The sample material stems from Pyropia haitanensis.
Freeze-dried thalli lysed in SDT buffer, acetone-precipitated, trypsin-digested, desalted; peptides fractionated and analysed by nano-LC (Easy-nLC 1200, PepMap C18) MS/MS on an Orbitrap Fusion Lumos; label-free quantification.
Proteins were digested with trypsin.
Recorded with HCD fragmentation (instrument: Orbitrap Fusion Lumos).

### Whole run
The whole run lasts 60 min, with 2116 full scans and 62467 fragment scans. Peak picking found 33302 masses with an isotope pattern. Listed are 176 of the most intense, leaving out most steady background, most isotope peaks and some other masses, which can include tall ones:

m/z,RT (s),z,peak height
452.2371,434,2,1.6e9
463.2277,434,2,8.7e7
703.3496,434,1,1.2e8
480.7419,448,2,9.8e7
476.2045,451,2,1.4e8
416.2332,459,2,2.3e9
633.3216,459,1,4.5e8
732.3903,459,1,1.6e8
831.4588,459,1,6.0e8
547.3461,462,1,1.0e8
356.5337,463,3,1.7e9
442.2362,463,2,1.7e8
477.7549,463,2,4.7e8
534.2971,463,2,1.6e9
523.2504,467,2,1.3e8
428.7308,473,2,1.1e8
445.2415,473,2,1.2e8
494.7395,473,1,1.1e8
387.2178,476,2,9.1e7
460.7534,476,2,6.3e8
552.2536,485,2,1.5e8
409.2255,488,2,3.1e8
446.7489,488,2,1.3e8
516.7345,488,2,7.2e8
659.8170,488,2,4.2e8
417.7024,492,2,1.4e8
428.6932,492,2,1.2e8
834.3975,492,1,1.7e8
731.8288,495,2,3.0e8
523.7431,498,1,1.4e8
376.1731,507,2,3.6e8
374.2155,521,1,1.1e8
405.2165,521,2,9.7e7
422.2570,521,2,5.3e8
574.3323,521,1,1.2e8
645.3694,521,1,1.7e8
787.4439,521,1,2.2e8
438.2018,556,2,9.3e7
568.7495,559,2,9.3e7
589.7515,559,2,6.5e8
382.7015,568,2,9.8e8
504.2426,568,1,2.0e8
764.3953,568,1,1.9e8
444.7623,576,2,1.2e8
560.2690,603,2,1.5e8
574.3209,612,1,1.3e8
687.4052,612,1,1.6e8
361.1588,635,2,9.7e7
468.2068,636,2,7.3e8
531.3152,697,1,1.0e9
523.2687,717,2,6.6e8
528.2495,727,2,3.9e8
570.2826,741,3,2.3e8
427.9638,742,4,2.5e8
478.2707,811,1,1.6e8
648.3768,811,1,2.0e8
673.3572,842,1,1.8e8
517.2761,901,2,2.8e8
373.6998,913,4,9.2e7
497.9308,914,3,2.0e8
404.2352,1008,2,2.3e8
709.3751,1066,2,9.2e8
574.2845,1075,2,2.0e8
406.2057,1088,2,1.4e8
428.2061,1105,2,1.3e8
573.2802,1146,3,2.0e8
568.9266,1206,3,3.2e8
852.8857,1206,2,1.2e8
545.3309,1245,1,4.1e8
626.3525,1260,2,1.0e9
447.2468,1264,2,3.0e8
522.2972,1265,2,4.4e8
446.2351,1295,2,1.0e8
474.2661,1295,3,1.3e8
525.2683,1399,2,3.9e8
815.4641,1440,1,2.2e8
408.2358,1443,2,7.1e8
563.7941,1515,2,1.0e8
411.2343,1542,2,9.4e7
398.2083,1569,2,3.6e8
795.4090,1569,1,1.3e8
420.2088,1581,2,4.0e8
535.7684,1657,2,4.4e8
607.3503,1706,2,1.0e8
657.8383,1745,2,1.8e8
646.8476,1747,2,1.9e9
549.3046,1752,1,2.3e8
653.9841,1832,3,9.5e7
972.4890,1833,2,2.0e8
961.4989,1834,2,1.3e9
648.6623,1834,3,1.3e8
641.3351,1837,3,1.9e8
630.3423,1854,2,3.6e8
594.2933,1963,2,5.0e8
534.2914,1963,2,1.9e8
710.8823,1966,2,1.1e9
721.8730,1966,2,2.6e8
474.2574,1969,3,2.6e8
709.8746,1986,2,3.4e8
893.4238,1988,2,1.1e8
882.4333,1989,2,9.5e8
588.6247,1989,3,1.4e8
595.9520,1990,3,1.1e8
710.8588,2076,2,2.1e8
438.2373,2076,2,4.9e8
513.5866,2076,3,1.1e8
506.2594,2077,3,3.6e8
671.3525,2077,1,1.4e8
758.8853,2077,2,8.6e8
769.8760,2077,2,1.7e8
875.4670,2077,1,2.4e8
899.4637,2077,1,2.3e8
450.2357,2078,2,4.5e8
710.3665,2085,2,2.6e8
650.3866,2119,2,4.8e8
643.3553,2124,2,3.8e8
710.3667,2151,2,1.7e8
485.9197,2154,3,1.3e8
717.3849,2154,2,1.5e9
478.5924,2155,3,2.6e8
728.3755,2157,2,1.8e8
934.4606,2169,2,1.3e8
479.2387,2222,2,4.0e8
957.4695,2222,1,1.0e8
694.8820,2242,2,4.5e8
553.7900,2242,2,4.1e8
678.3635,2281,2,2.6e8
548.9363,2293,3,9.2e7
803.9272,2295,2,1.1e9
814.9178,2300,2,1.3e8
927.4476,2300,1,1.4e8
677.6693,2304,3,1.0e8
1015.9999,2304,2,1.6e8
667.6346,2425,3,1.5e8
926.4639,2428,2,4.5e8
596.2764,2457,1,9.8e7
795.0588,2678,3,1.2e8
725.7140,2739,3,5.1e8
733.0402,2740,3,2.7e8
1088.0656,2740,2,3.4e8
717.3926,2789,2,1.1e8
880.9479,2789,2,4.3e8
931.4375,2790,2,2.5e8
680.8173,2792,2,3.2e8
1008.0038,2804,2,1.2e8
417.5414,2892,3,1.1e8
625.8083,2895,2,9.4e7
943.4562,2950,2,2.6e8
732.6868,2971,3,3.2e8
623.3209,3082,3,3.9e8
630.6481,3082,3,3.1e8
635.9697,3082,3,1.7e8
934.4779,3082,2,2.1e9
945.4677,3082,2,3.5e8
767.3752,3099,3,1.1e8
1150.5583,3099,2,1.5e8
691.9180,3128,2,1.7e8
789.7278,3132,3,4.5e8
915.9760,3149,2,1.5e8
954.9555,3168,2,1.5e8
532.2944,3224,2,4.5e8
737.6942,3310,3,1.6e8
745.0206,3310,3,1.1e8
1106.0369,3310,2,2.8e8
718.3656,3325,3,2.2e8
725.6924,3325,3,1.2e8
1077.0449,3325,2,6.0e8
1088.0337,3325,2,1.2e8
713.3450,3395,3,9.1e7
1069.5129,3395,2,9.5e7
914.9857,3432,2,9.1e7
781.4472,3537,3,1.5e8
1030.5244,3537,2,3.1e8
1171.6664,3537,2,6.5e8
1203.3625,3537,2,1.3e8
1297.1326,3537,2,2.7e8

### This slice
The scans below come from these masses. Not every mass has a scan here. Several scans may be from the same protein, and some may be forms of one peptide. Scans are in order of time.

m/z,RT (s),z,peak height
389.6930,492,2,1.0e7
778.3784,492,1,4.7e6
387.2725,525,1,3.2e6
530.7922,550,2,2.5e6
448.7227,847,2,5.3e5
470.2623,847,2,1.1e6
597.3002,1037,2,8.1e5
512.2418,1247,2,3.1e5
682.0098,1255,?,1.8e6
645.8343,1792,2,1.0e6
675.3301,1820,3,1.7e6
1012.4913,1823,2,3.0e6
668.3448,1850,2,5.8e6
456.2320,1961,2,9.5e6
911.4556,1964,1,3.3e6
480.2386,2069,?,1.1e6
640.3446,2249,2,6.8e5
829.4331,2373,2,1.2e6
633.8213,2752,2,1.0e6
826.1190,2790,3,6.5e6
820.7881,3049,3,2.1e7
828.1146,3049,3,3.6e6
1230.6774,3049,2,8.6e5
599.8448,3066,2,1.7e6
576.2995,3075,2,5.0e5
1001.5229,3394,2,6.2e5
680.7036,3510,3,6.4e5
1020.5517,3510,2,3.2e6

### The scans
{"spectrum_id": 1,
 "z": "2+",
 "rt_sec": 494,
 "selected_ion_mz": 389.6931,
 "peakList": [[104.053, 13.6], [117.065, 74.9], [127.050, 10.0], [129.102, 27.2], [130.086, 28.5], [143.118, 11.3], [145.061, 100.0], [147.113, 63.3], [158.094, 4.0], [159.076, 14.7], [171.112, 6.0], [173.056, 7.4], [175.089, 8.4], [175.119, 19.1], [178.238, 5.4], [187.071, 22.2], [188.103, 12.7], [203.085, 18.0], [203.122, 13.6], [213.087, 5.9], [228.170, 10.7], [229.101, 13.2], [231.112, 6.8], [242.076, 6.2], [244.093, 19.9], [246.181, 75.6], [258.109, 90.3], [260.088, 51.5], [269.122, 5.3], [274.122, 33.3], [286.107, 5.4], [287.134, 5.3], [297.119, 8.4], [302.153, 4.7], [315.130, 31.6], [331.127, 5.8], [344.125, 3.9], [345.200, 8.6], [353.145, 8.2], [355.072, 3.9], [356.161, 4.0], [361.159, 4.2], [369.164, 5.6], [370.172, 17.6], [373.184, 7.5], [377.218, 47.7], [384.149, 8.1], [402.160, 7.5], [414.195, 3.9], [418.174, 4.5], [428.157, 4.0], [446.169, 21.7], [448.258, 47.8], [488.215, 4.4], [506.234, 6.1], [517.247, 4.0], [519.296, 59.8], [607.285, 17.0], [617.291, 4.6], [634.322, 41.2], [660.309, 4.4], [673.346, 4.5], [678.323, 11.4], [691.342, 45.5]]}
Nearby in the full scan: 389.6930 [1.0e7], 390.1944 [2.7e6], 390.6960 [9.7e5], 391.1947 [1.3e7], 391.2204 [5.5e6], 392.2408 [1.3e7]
Interpreted peaks: 147.113 -> y1 +K, 246.181 -> y2 +V, 377.218 -> y3 +M, 448.258 -> y4 +A, 519.296 -> y5 +A, 634.322 -> y6 +D, 691.342 -> y7 +G, 145.061 -> b2 +SG, 260.088 -> b3 +D, 331.127 -> b4 +A, 402.160 -> b5 +A, 129.102 -> y1-H2O, 130.086 -> y1-NH3, 228.170 -> y2-H2O, 617.291 -> y6-NH3, 127.050 -> b2-H2O, 242.076 -> b3-H2O, 384.149 -> b5-H2O, 117.065 -> a2, 159.076 -> internal DA-CO, 173.056 -> internal GD, 175.089 -> internal AM-CO, 187.071 -> internal DA, 203.085 -> internal AM, 244.093 -> internal GDA, 258.109 -> internal DAA, 274.122 -> internal AAM, 302.153 -> internal AMV, 315.130 -> internal GDAA, 104.053 -> imm M
Call: SGDAAMVK (0.99)
Source protein: Elongation factor 1-alpha (Q8LPC4, Pyropia yezoensis)

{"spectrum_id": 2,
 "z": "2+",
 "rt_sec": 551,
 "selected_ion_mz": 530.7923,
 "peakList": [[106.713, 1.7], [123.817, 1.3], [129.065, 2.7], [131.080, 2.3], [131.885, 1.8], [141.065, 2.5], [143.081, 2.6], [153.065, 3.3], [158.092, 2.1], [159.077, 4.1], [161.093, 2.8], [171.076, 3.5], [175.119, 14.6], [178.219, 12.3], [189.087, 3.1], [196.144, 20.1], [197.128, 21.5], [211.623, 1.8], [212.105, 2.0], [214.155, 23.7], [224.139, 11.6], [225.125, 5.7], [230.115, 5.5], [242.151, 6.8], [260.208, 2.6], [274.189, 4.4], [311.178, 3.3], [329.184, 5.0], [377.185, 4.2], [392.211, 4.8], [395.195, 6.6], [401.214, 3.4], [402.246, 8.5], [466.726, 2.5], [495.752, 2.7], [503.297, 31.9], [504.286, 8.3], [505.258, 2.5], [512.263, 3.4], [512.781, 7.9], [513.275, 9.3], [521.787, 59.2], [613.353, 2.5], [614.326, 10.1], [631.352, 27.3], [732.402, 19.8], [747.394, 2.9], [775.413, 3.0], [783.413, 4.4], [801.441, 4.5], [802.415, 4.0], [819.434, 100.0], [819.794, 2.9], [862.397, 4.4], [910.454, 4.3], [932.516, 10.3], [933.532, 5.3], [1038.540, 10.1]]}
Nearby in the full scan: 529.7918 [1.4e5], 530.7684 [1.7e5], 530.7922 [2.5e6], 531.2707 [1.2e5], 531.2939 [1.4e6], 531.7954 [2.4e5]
Interpreted peaks: 175.119 -> y1 +R, 274.189 -> y2 +V, 402.246 -> y3 +Q, 503.297 -> y4 +T, 631.352 -> y5 +Q, 732.402 -> y6 +T, 819.434 -> y7 +S, 932.516 -> y8 +L, 242.151 -> b2 +QL, 329.184 -> b3 +S, 158.092 -> y1-NH3, 613.353 -> y5-H2O, 614.326 -> y5-NH3, 802.415 -> y7-NH3, 401.214 -> y7-H2O++, 224.139 -> b2-H2O, 225.125 -> b2-NH3, 214.155 -> a2, 521.787 -> prec-H2O++, 161.093 -> internal ST-CO, 171.076 -> internal ST-H2O, 189.087 -> internal ST, 212.105 -> internal TQ-H2O, 230.115 -> internal TQ
Call: QLSTQTQVR (0.99)
Source protein: Uncharacterized protein (I4F81_003402, A0ACC3BSY3, Pyropia yezoensis)

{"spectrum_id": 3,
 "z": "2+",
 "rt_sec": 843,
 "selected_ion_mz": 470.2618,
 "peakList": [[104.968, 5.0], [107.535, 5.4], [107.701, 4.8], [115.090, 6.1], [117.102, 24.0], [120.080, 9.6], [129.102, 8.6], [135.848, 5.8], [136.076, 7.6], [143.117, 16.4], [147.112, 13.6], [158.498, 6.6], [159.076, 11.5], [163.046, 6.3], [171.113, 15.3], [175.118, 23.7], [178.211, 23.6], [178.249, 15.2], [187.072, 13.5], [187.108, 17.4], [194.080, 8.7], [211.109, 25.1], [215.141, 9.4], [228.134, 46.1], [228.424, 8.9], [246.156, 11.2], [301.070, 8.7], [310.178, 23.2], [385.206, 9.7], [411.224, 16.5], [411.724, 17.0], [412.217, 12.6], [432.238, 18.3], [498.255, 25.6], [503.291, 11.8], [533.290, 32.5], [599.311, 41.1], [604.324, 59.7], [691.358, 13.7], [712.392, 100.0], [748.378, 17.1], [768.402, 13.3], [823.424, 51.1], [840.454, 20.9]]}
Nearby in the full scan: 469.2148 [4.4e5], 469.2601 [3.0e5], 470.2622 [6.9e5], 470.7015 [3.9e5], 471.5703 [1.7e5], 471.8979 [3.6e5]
Interpreted peaks: 147.112 -> y1 +K, 310.178 -> y2 +Y, 411.224 -> y3 +T, 498.255 -> y4 +S, 599.311 -> y5 +T, 712.392 -> y6 +L, 840.454 -> y7 +Q, 228.134 -> b2 +VQ, 129.102 -> y1-H2O, 823.424 -> y7-NH3, 411.724 -> y7-H2O++, 412.217 -> y7-NH3++, 211.109 -> b2-NH3, 215.141 -> internal LT, 136.076 -> imm Y
Call: VQLTSTYK (0.99)
Source protein: Uncharacterized protein (I4F81_003402, A0ACC3BSY3, Pyropia yezoensis)

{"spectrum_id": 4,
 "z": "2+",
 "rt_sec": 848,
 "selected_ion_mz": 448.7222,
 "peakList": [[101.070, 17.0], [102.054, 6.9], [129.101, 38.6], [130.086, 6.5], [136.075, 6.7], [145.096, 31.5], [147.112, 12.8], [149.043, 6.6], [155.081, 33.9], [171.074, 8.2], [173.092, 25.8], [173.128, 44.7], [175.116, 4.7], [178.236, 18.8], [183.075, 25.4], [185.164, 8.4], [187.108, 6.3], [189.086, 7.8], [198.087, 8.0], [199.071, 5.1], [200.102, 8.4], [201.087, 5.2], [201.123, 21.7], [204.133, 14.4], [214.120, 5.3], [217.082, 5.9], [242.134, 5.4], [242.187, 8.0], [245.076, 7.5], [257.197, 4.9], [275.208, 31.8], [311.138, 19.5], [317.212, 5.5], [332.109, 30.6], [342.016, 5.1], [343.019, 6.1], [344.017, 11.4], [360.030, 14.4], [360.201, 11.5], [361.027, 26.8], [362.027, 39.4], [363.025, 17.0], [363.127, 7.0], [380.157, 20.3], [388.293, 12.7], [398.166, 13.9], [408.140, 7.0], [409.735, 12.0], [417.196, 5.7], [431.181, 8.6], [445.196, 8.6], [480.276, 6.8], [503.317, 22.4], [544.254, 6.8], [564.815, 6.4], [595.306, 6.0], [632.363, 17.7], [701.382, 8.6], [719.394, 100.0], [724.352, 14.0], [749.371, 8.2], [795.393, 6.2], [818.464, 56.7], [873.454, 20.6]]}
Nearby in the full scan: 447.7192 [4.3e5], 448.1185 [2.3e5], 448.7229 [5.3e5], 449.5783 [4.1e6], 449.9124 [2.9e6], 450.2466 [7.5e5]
Interpreted peaks: 147.112 -> y1 +K, 204.133 -> y2 +G, 480.276 -> y4 +YL, 595.306 -> y5 +D, 724.352 -> y6 +E, 795.393 -> y7 +A, 173.092 -> b2 +TA, 129.101 -> y1-H2O, 130.086 -> y1-NH3, 187.108 -> y2-NH3, 155.081 -> b2-H2O, 145.096 -> a2, 102.054 -> imm E, 136.075 -> imm Y
Call: TAEDYLGK (0.99)
Source protein: Uncharacterized protein (I4F81_003402, A0ACC3BSY3, Pyropia yezoensis)

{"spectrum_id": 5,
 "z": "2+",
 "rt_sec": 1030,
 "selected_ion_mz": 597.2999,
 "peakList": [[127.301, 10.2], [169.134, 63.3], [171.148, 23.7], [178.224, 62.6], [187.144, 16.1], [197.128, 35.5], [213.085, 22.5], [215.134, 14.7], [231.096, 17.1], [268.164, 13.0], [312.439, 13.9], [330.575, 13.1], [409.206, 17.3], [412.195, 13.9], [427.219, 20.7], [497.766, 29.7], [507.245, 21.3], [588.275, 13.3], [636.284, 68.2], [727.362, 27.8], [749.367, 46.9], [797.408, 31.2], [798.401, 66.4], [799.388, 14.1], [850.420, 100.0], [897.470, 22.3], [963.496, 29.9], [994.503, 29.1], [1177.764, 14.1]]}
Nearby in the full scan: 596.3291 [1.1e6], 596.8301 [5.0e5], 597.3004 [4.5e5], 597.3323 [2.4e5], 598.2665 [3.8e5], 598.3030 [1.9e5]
Interpreted peaks: 507.245 -> y5, 636.284 -> y6 +E, 749.367 -> y7 +I, 850.420 -> y8 +T, 963.496 -> y9 +I, 231.096 -> b2 +ET, 213.085 -> b2-H2O, 427.219 -> b4-H2O
Call: ETITIEDSTGK (0.99)
Source protein: Uncharacterized protein (I4F81_003402, A0ACC3BSY3, Pyropia yezoensis)

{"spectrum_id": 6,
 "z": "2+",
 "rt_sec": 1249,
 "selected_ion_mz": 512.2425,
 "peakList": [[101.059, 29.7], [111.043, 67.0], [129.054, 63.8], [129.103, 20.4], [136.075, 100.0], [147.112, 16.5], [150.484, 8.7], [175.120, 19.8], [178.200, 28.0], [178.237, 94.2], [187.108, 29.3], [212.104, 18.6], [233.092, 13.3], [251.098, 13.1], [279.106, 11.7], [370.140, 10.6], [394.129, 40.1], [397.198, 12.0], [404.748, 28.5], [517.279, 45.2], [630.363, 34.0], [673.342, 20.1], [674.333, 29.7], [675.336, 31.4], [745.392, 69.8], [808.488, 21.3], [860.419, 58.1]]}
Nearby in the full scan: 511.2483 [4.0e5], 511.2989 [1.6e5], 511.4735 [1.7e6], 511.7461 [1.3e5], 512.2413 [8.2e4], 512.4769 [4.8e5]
Interpreted peaks: 175.120 -> y1 +R, 517.279 -> y4 +IND, 630.363 -> y5 +L, 745.392 -> y6 +D, 860.419 -> y7 +D, 394.129 -> b3 +YDD, 136.075 -> imm Y
Call: YDDLINDR (0.99)
Source protein: Uncharacterized protein (I4F81_010720, A0ACC3CDR9, Pyropia yezoensis)

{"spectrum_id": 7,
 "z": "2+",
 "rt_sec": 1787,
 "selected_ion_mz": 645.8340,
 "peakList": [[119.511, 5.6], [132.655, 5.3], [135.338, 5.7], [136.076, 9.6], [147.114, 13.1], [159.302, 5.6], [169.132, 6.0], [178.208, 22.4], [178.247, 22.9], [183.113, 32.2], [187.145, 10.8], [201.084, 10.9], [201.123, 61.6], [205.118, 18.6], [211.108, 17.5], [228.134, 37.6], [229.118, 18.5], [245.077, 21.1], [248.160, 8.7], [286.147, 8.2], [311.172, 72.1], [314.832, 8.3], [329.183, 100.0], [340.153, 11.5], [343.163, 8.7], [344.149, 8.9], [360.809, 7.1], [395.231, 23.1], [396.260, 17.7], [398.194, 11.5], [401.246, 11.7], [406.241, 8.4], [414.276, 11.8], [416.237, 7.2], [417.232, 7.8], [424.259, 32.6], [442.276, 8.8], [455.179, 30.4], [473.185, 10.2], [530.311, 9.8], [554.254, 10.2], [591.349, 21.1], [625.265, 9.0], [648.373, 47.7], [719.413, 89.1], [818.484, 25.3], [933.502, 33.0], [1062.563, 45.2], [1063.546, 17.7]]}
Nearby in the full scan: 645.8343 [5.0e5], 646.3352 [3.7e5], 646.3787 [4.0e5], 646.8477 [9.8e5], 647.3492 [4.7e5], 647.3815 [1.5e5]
Interpreted peaks: 147.114 -> y1 +K, 248.160 -> y2 +T, 395.231 -> y3 +F, 591.349 -> y5 +PV, 648.373 -> y6 +G, 719.413 -> y7 +A, 818.484 -> y8 +V, 933.502 -> y9 +D, 1062.563 -> y10 +E, 229.118 -> b2 +EV, 473.185 -> b4 +ED, 211.108 -> b2-H2O, 340.153 -> b3-H2O, 455.179 -> b4-H2O, 554.254 -> b5-H2O, 201.123 -> a2, 228.134 -> internal VAG, 245.077 -> internal ED, 343.163 -> internal DVAG, 344.149 -> internal VED
Call: EVEDVAGPVFTK (0.99)
Source protein: Uncharacterized protein (I4F81_003402, A0ACC3BSY3, Pyropia yezoensis)

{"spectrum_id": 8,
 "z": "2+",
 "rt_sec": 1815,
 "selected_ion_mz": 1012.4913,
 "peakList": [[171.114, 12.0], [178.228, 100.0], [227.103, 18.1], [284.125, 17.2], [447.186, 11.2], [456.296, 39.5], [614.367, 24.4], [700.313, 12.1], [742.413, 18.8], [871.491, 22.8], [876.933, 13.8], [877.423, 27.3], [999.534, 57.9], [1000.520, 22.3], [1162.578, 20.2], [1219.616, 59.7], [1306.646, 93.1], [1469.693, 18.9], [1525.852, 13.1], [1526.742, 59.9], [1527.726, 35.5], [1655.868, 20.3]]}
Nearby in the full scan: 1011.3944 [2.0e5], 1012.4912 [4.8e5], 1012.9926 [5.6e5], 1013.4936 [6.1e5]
Interpreted peaks: 456.296 -> y4, 614.367 -> y6 +GT, 742.413 -> y7 +Q, 999.534 -> y10 +GAE, 1162.578 -> y11 +Y, 1219.616 -> y12 +G, 1306.646 -> y13 +S, 1469.693 -> y14 +Y, 1526.742 -> y15 +G, 876.933 -> y17++ +PE, 171.114 -> b2 +LG, 227.103 -> internal PE, 284.125 -> internal PEG
Call: LGTPEGYSGYGAEQGTPALR (0.99)
Source protein: Uncharacterized protein (I4F81_006830, A0ACC3C2U9, Pyropia yezoensis)

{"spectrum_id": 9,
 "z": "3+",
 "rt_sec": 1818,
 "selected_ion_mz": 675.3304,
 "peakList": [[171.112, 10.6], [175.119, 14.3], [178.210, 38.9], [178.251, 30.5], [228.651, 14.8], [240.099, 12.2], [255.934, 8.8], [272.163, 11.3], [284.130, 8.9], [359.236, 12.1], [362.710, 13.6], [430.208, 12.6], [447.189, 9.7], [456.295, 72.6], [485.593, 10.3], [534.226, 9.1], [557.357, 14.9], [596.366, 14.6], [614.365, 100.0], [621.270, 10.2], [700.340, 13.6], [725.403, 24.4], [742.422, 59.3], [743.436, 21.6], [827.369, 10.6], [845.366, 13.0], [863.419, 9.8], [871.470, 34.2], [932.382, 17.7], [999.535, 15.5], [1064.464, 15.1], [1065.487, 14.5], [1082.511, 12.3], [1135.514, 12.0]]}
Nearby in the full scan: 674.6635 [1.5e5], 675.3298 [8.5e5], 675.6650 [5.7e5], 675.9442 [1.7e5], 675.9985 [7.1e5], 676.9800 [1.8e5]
Same neutral mass as scan 8, at another charge and at about the same time. The peaks in common include scan 8's b2, y4, y6, y7 and y10.
Interpreted peaks: 175.119 -> y1 +R, 359.236 -> y3 +AL, 456.295 -> y4 +P, 228.651 -> y4++, 614.365 -> y6 +GT, 742.422 -> y7 +Q, 871.470 -> y8 +E, 999.535 -> y10 +GA, 171.112 -> b2 +LG, 272.163 -> b3 +T, 596.366 -> y6-H2O, 725.403 -> y7-NH3, 362.710 -> y7-H2O++, 700.340 -> b7-H2O, 1064.464 -> b11-H2O, 1135.514 -> b12-H2O, 447.189 -> internal PEGY, 534.226 -> internal PEGYS
Call: LGTPEGYSGYGAEQGTPALR (0.90)
Source protein: Uncharacterized protein (I4F81_006830, A0ACC3C2U9, Pyropia yezoensis)

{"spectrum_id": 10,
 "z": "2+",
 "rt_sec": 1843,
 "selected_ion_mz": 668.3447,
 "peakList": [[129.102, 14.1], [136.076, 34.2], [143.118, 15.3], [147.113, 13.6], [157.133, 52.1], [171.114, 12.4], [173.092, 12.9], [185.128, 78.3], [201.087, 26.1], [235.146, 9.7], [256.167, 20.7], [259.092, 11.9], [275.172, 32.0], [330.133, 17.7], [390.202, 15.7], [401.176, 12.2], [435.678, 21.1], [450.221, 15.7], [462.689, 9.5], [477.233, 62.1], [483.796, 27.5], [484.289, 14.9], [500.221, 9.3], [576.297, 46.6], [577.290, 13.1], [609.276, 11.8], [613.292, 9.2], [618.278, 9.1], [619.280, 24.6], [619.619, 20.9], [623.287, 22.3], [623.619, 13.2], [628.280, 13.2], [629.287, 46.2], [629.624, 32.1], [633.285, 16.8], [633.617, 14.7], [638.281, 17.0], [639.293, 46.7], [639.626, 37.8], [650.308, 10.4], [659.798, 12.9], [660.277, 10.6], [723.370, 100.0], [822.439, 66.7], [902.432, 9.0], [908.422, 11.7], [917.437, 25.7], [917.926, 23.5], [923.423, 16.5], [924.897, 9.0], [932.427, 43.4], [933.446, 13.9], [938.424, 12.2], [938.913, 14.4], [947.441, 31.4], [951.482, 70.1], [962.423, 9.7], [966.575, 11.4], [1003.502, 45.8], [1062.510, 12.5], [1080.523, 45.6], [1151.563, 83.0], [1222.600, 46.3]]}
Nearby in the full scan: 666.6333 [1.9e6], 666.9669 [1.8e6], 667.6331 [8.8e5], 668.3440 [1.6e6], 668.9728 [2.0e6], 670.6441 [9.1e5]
Interpreted peaks: 147.113 -> y1 +K, 275.172 -> y3 +GA, 390.202 -> y4 +D, 477.233 -> y5 +S, 576.297 -> y6 +V, 723.370 -> y7 +F, 822.439 -> y8 +V, 951.482 -> y9 +E, 1080.523 -> y10 +E, 1151.563 -> y11 +A, 1222.600 -> y12 +A, 185.128 -> b2 +IA, 256.167 -> b3 +A, 129.102 -> y1-H2O, 1062.510 -> y10-H2O, 157.133 -> a2, 173.092 -> internal AE-CO, 201.087 -> internal AE, 259.092 -> internal EE, 330.133 -> internal AEE
Call: IAAEEVFVSDGAK (0.99)
Source protein: Uncharacterized protein (I4F81_006830, A0ACC3C2U9, Pyropia yezoensis)

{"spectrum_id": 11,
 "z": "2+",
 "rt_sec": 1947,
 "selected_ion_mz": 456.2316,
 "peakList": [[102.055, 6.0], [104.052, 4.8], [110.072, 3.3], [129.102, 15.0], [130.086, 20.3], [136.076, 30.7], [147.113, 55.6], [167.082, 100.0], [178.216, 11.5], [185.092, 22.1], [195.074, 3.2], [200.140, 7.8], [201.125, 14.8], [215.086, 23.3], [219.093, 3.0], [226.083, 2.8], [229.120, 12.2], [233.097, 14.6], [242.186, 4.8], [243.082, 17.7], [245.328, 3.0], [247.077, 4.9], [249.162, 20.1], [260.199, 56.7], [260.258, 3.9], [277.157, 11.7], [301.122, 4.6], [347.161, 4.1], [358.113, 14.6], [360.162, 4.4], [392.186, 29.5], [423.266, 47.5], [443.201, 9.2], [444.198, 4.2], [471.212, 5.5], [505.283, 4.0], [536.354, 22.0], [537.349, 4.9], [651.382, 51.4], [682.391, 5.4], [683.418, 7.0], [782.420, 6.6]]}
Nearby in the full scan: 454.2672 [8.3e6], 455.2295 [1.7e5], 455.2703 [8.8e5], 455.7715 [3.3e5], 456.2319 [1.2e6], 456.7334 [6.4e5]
Interpreted peaks: 147.113 -> y1 +K, 260.199 -> y2 +L, 423.266 -> y3 +Y, 536.354 -> y4 +L, 651.382 -> y5 +D, 782.420 -> y6 +M, 129.102 -> y1-H2O, 130.086 -> y1-NH3, 243.082 -> b2-H2O, 358.113 -> b3-H2O, 102.055 -> a1, 233.097 -> a2, 201.125 -> internal DL-CO, 229.120 -> internal DL, 247.077 -> internal MD, 249.162 -> internal LY-CO, 277.157 -> internal LY, 360.162 -> internal MDL, 392.186 -> internal DLY, 104.052 -> imm M, 136.076 -> imm Y
Call: EMDLYLK (0.99)
Source protein: Elongation factor 1-alpha (Q8LPC4, Pyropia yezoensis)

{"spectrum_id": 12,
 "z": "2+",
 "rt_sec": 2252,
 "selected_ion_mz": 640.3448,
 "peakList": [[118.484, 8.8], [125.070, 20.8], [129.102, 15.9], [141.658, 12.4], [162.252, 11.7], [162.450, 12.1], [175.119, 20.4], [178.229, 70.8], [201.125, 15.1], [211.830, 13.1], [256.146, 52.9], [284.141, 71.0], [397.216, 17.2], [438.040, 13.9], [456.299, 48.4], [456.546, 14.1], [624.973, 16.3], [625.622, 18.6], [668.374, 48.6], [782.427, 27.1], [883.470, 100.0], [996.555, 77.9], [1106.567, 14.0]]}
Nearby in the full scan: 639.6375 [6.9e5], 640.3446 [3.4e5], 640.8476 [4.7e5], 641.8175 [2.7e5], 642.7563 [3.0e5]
Interpreted peaks: 175.119 -> y1 +R, 456.299 -> y4 +LPA, 668.374 -> y6 +PD, 782.427 -> y7 +N, 883.470 -> y8 +T, 996.555 -> y9 +I, 284.141 -> b2 +PW, 397.216 -> b3 +I, 256.146 -> a2
Call: PWITNPDLPAR (0.99)
Source protein: Uncharacterized protein (I4F81_004791, A0ACC3BW13, Pyropia yezoensis)

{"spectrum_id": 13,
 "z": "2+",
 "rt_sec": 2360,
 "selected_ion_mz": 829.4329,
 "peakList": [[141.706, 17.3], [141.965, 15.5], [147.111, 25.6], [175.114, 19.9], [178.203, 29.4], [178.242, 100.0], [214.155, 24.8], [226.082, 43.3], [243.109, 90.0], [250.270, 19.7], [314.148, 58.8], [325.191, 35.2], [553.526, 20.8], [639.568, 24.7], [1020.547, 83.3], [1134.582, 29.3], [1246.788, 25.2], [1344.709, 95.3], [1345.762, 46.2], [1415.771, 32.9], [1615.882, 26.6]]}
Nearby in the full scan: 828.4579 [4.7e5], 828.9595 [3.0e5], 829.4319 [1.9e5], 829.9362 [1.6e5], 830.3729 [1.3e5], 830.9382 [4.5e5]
Interpreted peaks: 147.111 -> y1 +K, 1020.547 -> y9, 1134.582 -> y10 +N, 1344.709 -> y12 +PL, 1415.771 -> y13 +A, 243.109 -> b2 +NQ, 314.148 -> b3 +A, 226.082 -> b2-NH3
Call: NQAPLNPTNTVFDVK (0.90)
Source protein: Uncharacterized protein (I4F81_003402, A0ACC3BSY3, Pyropia yezoensis)

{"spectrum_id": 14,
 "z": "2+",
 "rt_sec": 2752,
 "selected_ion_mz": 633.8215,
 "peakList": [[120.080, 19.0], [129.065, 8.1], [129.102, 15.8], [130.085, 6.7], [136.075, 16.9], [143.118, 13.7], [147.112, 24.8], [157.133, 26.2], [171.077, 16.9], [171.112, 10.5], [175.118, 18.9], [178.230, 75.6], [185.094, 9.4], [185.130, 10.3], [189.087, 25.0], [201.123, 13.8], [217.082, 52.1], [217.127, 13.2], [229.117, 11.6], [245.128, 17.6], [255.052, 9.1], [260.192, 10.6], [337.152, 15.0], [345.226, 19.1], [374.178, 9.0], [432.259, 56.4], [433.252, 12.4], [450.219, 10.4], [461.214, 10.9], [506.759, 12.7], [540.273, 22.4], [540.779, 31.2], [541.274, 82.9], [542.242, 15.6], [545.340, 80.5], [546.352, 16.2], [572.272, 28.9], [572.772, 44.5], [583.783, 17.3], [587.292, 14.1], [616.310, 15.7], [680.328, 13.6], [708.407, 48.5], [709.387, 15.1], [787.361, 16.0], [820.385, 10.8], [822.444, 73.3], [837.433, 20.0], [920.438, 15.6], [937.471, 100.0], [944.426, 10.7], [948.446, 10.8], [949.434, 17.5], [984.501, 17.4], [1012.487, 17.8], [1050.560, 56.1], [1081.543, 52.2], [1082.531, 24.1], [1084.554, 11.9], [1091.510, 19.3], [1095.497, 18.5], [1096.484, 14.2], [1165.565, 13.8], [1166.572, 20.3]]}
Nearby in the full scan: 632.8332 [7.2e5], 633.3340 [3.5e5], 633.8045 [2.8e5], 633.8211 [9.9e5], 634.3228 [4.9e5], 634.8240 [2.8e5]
Interpreted peaks: 175.118 -> y1 +R, 345.226 -> y3 +GL, 432.259 -> y4 +S, 545.340 -> y5 +L, 708.407 -> y6 +Y, 822.444 -> y7 +N, 937.471 -> y8 +D, 1050.560 -> y9 +L, 1165.565 -> y10 +D, 217.082 -> b2 +TD, 920.438 -> y8-NH3, 189.087 -> a2, 136.075 -> imm Y
Call: TDLDNYLSGLR (0.99)
Source protein: Uncharacterized protein (I4F81_003402, A0ACC3BSY3, Pyropia yezoensis)

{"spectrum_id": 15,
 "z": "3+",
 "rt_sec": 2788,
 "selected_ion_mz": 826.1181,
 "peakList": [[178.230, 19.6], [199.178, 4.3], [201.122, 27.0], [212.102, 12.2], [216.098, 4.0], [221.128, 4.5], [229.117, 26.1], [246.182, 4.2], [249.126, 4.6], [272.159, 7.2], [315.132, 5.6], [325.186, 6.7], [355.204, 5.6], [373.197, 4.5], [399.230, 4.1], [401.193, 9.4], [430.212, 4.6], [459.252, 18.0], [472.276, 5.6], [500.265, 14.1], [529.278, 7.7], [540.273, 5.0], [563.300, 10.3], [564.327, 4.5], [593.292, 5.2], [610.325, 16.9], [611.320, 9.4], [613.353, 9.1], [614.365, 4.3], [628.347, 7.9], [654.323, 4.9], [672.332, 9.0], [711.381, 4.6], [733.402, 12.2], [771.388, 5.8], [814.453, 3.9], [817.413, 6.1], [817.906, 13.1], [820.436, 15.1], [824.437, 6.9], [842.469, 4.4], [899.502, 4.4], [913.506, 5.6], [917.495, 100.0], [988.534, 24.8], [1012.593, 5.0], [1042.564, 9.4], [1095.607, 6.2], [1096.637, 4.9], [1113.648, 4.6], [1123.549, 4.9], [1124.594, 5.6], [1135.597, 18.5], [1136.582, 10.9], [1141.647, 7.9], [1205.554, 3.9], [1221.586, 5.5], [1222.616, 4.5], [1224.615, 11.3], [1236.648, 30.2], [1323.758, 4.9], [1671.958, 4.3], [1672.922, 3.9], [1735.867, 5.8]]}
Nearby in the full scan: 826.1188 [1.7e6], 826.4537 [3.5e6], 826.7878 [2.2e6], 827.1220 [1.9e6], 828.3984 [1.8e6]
Interpreted peaks: 246.182 -> y2 +VK, 563.300 -> y5 +STE, 733.402 -> y7 +GL, 820.436 -> y8 +S, 917.495 -> y9 +P, 459.252 -> y9++, 988.534 -> y10 +A, 1135.597 -> y11 +F, 1236.648 -> y12 +T, 1735.867 -> y17, 1124.594 -> y22++, 229.117 -> b2 +VE, 500.265 -> b5 +TGL, 613.353 -> b6 +I, 1042.564 -> b10, 1141.647 -> b11 +V, 610.325 -> y12-NH3++, 1323.758 -> b13-H2O, 201.122 -> a2, 472.276 -> a5, 272.159 -> internal TGL, 430.212 -> internal KPGM[+15.9949]
Call: VETGLIKPGM[+15.9949]VVTFAPSGLSTEVK (0.98)
Source protein: Elongation factor 1-alpha (Q8LPC4, Pyropia yezoensis)

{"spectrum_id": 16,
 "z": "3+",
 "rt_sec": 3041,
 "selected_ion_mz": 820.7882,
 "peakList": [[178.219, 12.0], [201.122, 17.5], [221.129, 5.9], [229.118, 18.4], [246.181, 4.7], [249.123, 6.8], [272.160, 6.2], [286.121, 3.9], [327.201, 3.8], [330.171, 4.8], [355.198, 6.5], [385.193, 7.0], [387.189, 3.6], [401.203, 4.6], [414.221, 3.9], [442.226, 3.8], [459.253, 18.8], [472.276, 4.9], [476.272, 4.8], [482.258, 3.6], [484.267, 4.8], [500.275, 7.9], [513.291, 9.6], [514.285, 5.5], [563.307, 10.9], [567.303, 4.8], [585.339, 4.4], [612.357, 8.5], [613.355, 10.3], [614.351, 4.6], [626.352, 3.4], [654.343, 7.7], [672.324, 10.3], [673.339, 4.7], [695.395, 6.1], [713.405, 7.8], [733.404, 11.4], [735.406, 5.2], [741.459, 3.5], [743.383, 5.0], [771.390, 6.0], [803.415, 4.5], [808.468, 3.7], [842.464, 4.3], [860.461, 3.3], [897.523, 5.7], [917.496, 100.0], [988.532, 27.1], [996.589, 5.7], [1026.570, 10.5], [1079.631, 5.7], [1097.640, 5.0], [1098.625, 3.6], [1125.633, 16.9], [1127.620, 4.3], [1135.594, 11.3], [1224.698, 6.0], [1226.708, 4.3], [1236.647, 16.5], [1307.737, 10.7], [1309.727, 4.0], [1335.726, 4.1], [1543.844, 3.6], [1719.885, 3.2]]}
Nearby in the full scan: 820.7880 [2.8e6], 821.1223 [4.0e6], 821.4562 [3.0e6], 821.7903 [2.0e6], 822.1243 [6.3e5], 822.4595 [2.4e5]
Relative to scan 15, the neutral mass is about 15.99 Da lighter. Recurring here: scan 15's y2, y5, y7, y9, y9++, y10, y11 and y12. Shifted by that mass: scan 15's b10 to 1026.570, b11 to 1125.633, y17 to 1719.885.
Interpreted peaks: 246.181 -> y2 +VK, 476.272 -> y4 +TE, 563.307 -> y5 +S, 733.404 -> y7 +GL, 917.496 -> y9 +PS, 459.253 -> y9++, 988.532 -> y10 +A, 1135.594 -> y11 +F, 1236.647 -> y12 +T, 1335.726 -> y13 +V, 1719.885 -> y17, 860.461 -> y17++, 229.118 -> b2 +VE, 330.171 -> b3 +T, 387.189 -> b4 +G, 500.275 -> b5 +L, 613.355 -> b6 +I, 741.459 -> b7 +K, 1026.570 -> b10 +PGM, 1125.633 -> b11 +V, 1224.698 -> b12 +V, 1543.844 -> b15 +TFA, 803.415 -> y8-NH3, 482.258 -> b5-H2O, 1307.737 -> b13-H2O, 201.122 -> a2, 472.276 -> a5, 1097.640 -> a11, 221.129 -> internal TF-CO, 249.123 -> internal TF, 272.160 -> internal TGL, 286.121 -> internal PGM, 355.198 -> internal PSGL, 385.193 -> internal PGMV, 401.203 -> internal ETGL, 414.221 -> internal KPGM, 442.226 -> internal PSGLS
Call: VETGLIKPGMVVTFAPSGLSTEVK (0.99)
Source protein: Elongation factor 1-alpha (Q8LPC4, Pyropia yezoensis)

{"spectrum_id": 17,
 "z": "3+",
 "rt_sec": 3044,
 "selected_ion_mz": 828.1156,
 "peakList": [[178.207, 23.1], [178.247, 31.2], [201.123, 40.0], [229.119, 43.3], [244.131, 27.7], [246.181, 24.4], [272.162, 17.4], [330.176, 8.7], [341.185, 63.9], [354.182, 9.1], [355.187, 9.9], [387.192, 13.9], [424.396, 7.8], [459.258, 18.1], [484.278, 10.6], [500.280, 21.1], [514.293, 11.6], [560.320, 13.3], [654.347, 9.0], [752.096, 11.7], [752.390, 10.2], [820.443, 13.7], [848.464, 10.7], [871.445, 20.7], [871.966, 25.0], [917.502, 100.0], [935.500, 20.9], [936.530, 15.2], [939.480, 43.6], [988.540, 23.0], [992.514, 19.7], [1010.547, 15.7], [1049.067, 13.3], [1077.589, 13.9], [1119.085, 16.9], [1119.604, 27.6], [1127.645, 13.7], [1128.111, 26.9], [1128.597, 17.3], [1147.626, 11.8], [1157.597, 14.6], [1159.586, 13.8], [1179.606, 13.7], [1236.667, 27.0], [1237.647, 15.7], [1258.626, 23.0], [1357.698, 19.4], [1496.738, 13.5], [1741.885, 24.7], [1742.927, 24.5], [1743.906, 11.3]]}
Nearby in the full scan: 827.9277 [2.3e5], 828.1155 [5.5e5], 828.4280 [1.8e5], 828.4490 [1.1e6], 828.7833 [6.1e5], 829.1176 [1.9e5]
Interpreted peaks: no assignments
Call: none found

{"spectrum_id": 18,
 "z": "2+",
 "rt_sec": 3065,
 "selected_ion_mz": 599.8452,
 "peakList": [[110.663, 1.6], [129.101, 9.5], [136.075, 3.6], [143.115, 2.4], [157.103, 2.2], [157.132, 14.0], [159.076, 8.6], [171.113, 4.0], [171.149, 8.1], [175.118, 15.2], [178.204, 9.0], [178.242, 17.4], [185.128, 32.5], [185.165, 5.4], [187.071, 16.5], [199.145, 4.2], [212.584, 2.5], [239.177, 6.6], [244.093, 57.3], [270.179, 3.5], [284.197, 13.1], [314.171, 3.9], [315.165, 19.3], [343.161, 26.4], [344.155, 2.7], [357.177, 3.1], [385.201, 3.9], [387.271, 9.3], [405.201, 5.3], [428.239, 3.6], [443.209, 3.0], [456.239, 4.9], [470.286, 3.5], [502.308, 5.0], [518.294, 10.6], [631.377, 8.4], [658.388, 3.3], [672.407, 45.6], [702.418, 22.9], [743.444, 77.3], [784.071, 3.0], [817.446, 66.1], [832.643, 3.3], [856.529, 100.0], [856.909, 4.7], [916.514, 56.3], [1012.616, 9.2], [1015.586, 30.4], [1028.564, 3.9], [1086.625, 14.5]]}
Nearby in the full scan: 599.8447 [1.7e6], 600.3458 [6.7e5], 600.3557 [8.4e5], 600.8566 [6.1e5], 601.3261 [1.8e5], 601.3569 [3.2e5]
Interpreted peaks: 175.118 -> y1 +R, 387.271 -> y3 +VL, 502.308 -> y4 +D, 672.407 -> y6 +GL, 743.444 -> y7 +A, 856.529 -> y8 +I, 1012.616 -> y10 +GV, 187.071 -> b2 +DA, 244.093 -> b3 +G, 343.161 -> b4 +V, 456.239 -> b5 +I, 159.076 -> a2, 315.165 -> a4, 157.132 -> internal IA-CO, 171.113 -> internal GL, 185.128 -> internal IA, 270.179 -> internal GVI, 284.197 -> internal VIA, 357.177 -> internal AGLD
Call: DAGVIAGLDVLR (0.99)
Source protein: Uncharacterized protein (I4F81_003402, A0ACC3BSY3, Pyropia yezoensis)

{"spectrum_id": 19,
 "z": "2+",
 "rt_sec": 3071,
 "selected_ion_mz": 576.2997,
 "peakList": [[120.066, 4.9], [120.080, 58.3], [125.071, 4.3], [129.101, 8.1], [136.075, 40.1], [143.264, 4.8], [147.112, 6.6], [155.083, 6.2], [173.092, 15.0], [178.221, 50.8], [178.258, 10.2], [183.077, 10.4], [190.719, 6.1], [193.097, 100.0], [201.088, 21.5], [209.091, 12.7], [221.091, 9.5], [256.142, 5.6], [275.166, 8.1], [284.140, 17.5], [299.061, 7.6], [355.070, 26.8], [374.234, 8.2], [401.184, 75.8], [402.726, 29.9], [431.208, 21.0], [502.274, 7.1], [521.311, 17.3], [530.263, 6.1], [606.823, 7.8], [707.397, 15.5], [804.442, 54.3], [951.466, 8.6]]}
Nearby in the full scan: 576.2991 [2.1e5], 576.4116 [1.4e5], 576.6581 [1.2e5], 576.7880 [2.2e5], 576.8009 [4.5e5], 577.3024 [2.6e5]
Interpreted peaks: 275.166 -> y2 +KQ, 374.234 -> y3 +V, 521.311 -> y4 +F, 707.397 -> y5 +W, 804.442 -> y6 +P, 402.726 -> y6++, 201.088 -> b2 +EA, 183.077 -> b2-H2O, 173.092 -> a2, 431.208 -> internal FPW, 120.080 -> imm F
Call: EAFPWFVKQ (0.99)
Source protein: Uncharacterized protein (I4F81_004791, A0ACC3BW13, Pyropia yezoensis)

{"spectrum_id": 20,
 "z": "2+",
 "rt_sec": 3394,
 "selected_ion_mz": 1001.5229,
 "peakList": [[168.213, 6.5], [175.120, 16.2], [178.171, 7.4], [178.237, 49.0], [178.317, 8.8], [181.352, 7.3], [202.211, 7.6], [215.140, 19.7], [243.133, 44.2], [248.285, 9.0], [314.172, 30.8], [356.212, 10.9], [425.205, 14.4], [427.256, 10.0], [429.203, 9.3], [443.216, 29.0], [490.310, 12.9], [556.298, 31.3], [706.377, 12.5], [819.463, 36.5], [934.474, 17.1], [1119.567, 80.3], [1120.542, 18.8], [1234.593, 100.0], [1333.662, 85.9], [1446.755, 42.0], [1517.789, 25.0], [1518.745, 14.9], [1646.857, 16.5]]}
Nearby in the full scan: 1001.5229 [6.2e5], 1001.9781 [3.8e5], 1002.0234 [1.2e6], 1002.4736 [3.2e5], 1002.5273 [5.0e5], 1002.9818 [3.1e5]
Interpreted peaks: 175.120 -> y1 +R, 706.377 -> y6, 819.463 -> y7 +L, 934.474 -> y8 +D, 1119.567 -> y10 +GQ, 1234.593 -> y11 +D, 1333.662 -> y12 +V, 1446.755 -> y13 +L, 1517.789 -> y14 +A, 243.133 -> b2 +IE, 356.212 -> b3 +I, 556.298 -> b5 +EA, 215.140 -> a2, 314.172 -> internal IEA, 427.256 -> internal IEAL, 443.216 -> internal EIEA
Call: IEIEALVDGQDLSETLTR (0.99)
Source protein: Uncharacterized protein (I4F81_003402, A0ACC3BSY3, Pyropia yezoensis)

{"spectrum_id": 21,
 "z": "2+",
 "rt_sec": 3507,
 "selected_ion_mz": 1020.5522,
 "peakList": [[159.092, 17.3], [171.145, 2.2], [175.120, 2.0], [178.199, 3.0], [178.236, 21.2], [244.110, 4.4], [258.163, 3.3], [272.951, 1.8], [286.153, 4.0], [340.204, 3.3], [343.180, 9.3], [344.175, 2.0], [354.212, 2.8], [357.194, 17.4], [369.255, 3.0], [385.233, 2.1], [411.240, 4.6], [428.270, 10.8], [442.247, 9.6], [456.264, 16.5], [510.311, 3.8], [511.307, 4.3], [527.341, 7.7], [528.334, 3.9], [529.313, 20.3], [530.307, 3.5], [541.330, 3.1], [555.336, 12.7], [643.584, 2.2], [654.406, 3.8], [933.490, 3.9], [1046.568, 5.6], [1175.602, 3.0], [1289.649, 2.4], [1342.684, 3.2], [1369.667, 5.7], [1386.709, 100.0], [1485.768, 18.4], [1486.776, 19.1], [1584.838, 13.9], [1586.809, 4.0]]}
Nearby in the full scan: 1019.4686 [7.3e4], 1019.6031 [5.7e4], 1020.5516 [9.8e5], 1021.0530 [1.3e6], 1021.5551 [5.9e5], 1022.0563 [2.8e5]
Interpreted peaks: 175.120 -> y1 +R, 529.313 -> y5, 933.490 -> y9, 1046.568 -> y10 +L, 1175.602 -> y11 +E, 1289.649 -> y12 +N, 1386.709 -> y13 +P, 1485.768 -> y14 +V, 1584.838 -> y15 +V, 357.194 -> b3 +LGW, 456.264 -> b4 +V, 555.336 -> b5 +V, 654.406 -> b6 +V, 354.212 -> y3-NH3, 511.307 -> y5-H2O, 1369.667 -> y13-NH3, 428.270 -> a4, 244.110 -> internal GW, 343.180 -> internal GWV, 442.247 -> internal GWVV, 159.092 -> imm W, 1486.776 -> y14 iso1
Call: LGWVVVPNELAFADGTPVR (0.98)
Source protein: Uncharacterized protein (I4F81_006830, A0ACC3C2U9, Pyropia yezoensis)

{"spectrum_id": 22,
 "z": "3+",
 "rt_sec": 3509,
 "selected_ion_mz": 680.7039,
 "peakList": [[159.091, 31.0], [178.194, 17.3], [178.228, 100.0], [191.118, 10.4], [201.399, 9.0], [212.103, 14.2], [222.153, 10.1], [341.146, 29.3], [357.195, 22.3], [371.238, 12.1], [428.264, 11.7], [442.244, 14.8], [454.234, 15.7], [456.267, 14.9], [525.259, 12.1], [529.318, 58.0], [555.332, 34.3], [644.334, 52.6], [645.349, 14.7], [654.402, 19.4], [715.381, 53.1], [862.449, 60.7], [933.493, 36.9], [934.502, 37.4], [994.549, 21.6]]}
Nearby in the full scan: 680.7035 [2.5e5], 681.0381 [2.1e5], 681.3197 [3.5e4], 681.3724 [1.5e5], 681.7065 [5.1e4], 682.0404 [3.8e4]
Same neutral mass as scan 21, in a different charge state and at about the same time. The peaks in common include scan 21's b3, b4, b5, b6, y5 and y9.
Interpreted peaks: 371.238 -> y3 +PVR, 529.318 -> y5 +GT, 644.334 -> y6 +D, 715.381 -> y7 +A, 862.449 -> y8 +F, 933.493 -> y9 +A, 357.195 -> b3 +LGW, 456.267 -> b4 +V, 555.332 -> b5 +V, 654.402 -> b6 +V, 994.549 -> b9 +PNE, 212.103 -> internal PN, 341.146 -> internal PNE, 454.234 -> internal PNEL, 159.091 -> imm W, 934.502 -> y9 iso1
Call: LGWVVVPNELAFADGTPVR (0.99)
Source protein: Uncharacterized protein (I4F81_006830, A0ACC3C2U9, Pyropia yezoensis)

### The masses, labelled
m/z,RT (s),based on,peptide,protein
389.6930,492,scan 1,SGDAAMVK,Elongation factor 1-alpha (Q8LPC4)
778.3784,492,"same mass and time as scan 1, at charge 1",SGDAAMVK,Elongation factor 1-alpha (Q8LPC4)
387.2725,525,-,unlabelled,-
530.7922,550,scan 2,QLSTQTQVR,Uncharacterized protein (A0ACC3BSY3)
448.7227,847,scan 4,TAEDYLGK,Uncharacterized protein (A0ACC3BSY3)
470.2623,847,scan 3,VQLTSTYK,Uncharacterized protein (A0ACC3BSY3)
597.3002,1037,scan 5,ETITIEDSTGK,Uncharacterized protein (A0ACC3BSY3)
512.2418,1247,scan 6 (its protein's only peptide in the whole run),YDDLINDR,Uncharacterized protein (A0ACC3CDR9) (rests on one peptide)
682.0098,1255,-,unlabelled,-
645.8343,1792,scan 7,EVEDVAGPVFTK,Uncharacterized protein (A0ACC3BSY3)
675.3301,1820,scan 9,LGTPEGYSGYGAEQGTPALR,Uncharacterized protein (A0ACC3C2U9)
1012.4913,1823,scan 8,LGTPEGYSGYGAEQGTPALR,Uncharacterized protein (A0ACC3C2U9)
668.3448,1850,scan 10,IAAEEVFVSDGAK,Uncharacterized protein (A0ACC3C2U9)
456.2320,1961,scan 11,EMDLYLK,Elongation factor 1-alpha (Q8LPC4)
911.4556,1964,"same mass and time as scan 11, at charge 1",EMDLYLK,Elongation factor 1-alpha (Q8LPC4)
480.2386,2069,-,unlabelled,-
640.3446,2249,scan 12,PWITNPDLPAR,Uncharacterized protein (A0ACC3BW13)
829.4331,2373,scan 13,NQAPLNPTNTVFDVK,Uncharacterized protein (A0ACC3BSY3)
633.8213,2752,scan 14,TDLDNYLSGLR,Uncharacterized protein (A0ACC3BSY3)
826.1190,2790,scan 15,VETGLIKPGM[+15.9949]VVTFAPSGLSTEVK,Elongation factor 1-alpha (Q8LPC4)
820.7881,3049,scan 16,VETGLIKPGMVVTFAPSGLSTEVK,Elongation factor 1-alpha (Q8LPC4)
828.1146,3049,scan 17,unlabelled,-
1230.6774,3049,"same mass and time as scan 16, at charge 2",VETGLIKPGMVVTFAPSGLSTEVK,Elongation factor 1-alpha (Q8LPC4)
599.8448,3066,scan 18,DAGVIAGLDVLR,Uncharacterized protein (A0ACC3BSY3)
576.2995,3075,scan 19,EAFPWFVKQ,Uncharacterized protein (A0ACC3BW13)
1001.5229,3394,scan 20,IEIEALVDGQDLSETLTR,Uncharacterized protein (A0ACC3BSY3)
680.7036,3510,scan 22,LGWVVVPNELAFADGTPVR,Uncharacterized protein (A0ACC3C2U9)
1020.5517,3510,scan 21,LGWVVVPNELAFADGTPVR,Uncharacterized protein (A0ACC3C2U9)

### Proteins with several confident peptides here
- Scans 1, 11, 15 and 16: 3 peptides of Elongation factor 1-alpha (Q8LPC4, Pyropia yezoensis). These scans cover residues 173-179, 259-282 and 388-395 of its 449 residues.
- Scans 2, 3, 4, 5, 7, 13, 14, 18 and 20: 9 peptides of Uncharacterized protein (I4F81_003402, A0ACC3BSY3, Pyropia yezoensis). These scans cover residues 113-127, 186-193, 216-227, 327-353, 551-561, 592-610 and 651-662 of its 673 residues.
- Scans 8, 9, 10, 21 and 22: 3 peptides of Uncharacterized protein (I4F81_006830, A0ACC3C2U9, Pyropia yezoensis). These scans cover residues 108-127, 139-151 and 302-320 of its 454 residues.
- Scans 12 and 19: 2 peptides of Uncharacterized protein (I4F81_004791, A0ACC3BW13, Pyropia yezoensis). These scans cover residues 248-256 and 323-333 of its 368 residues.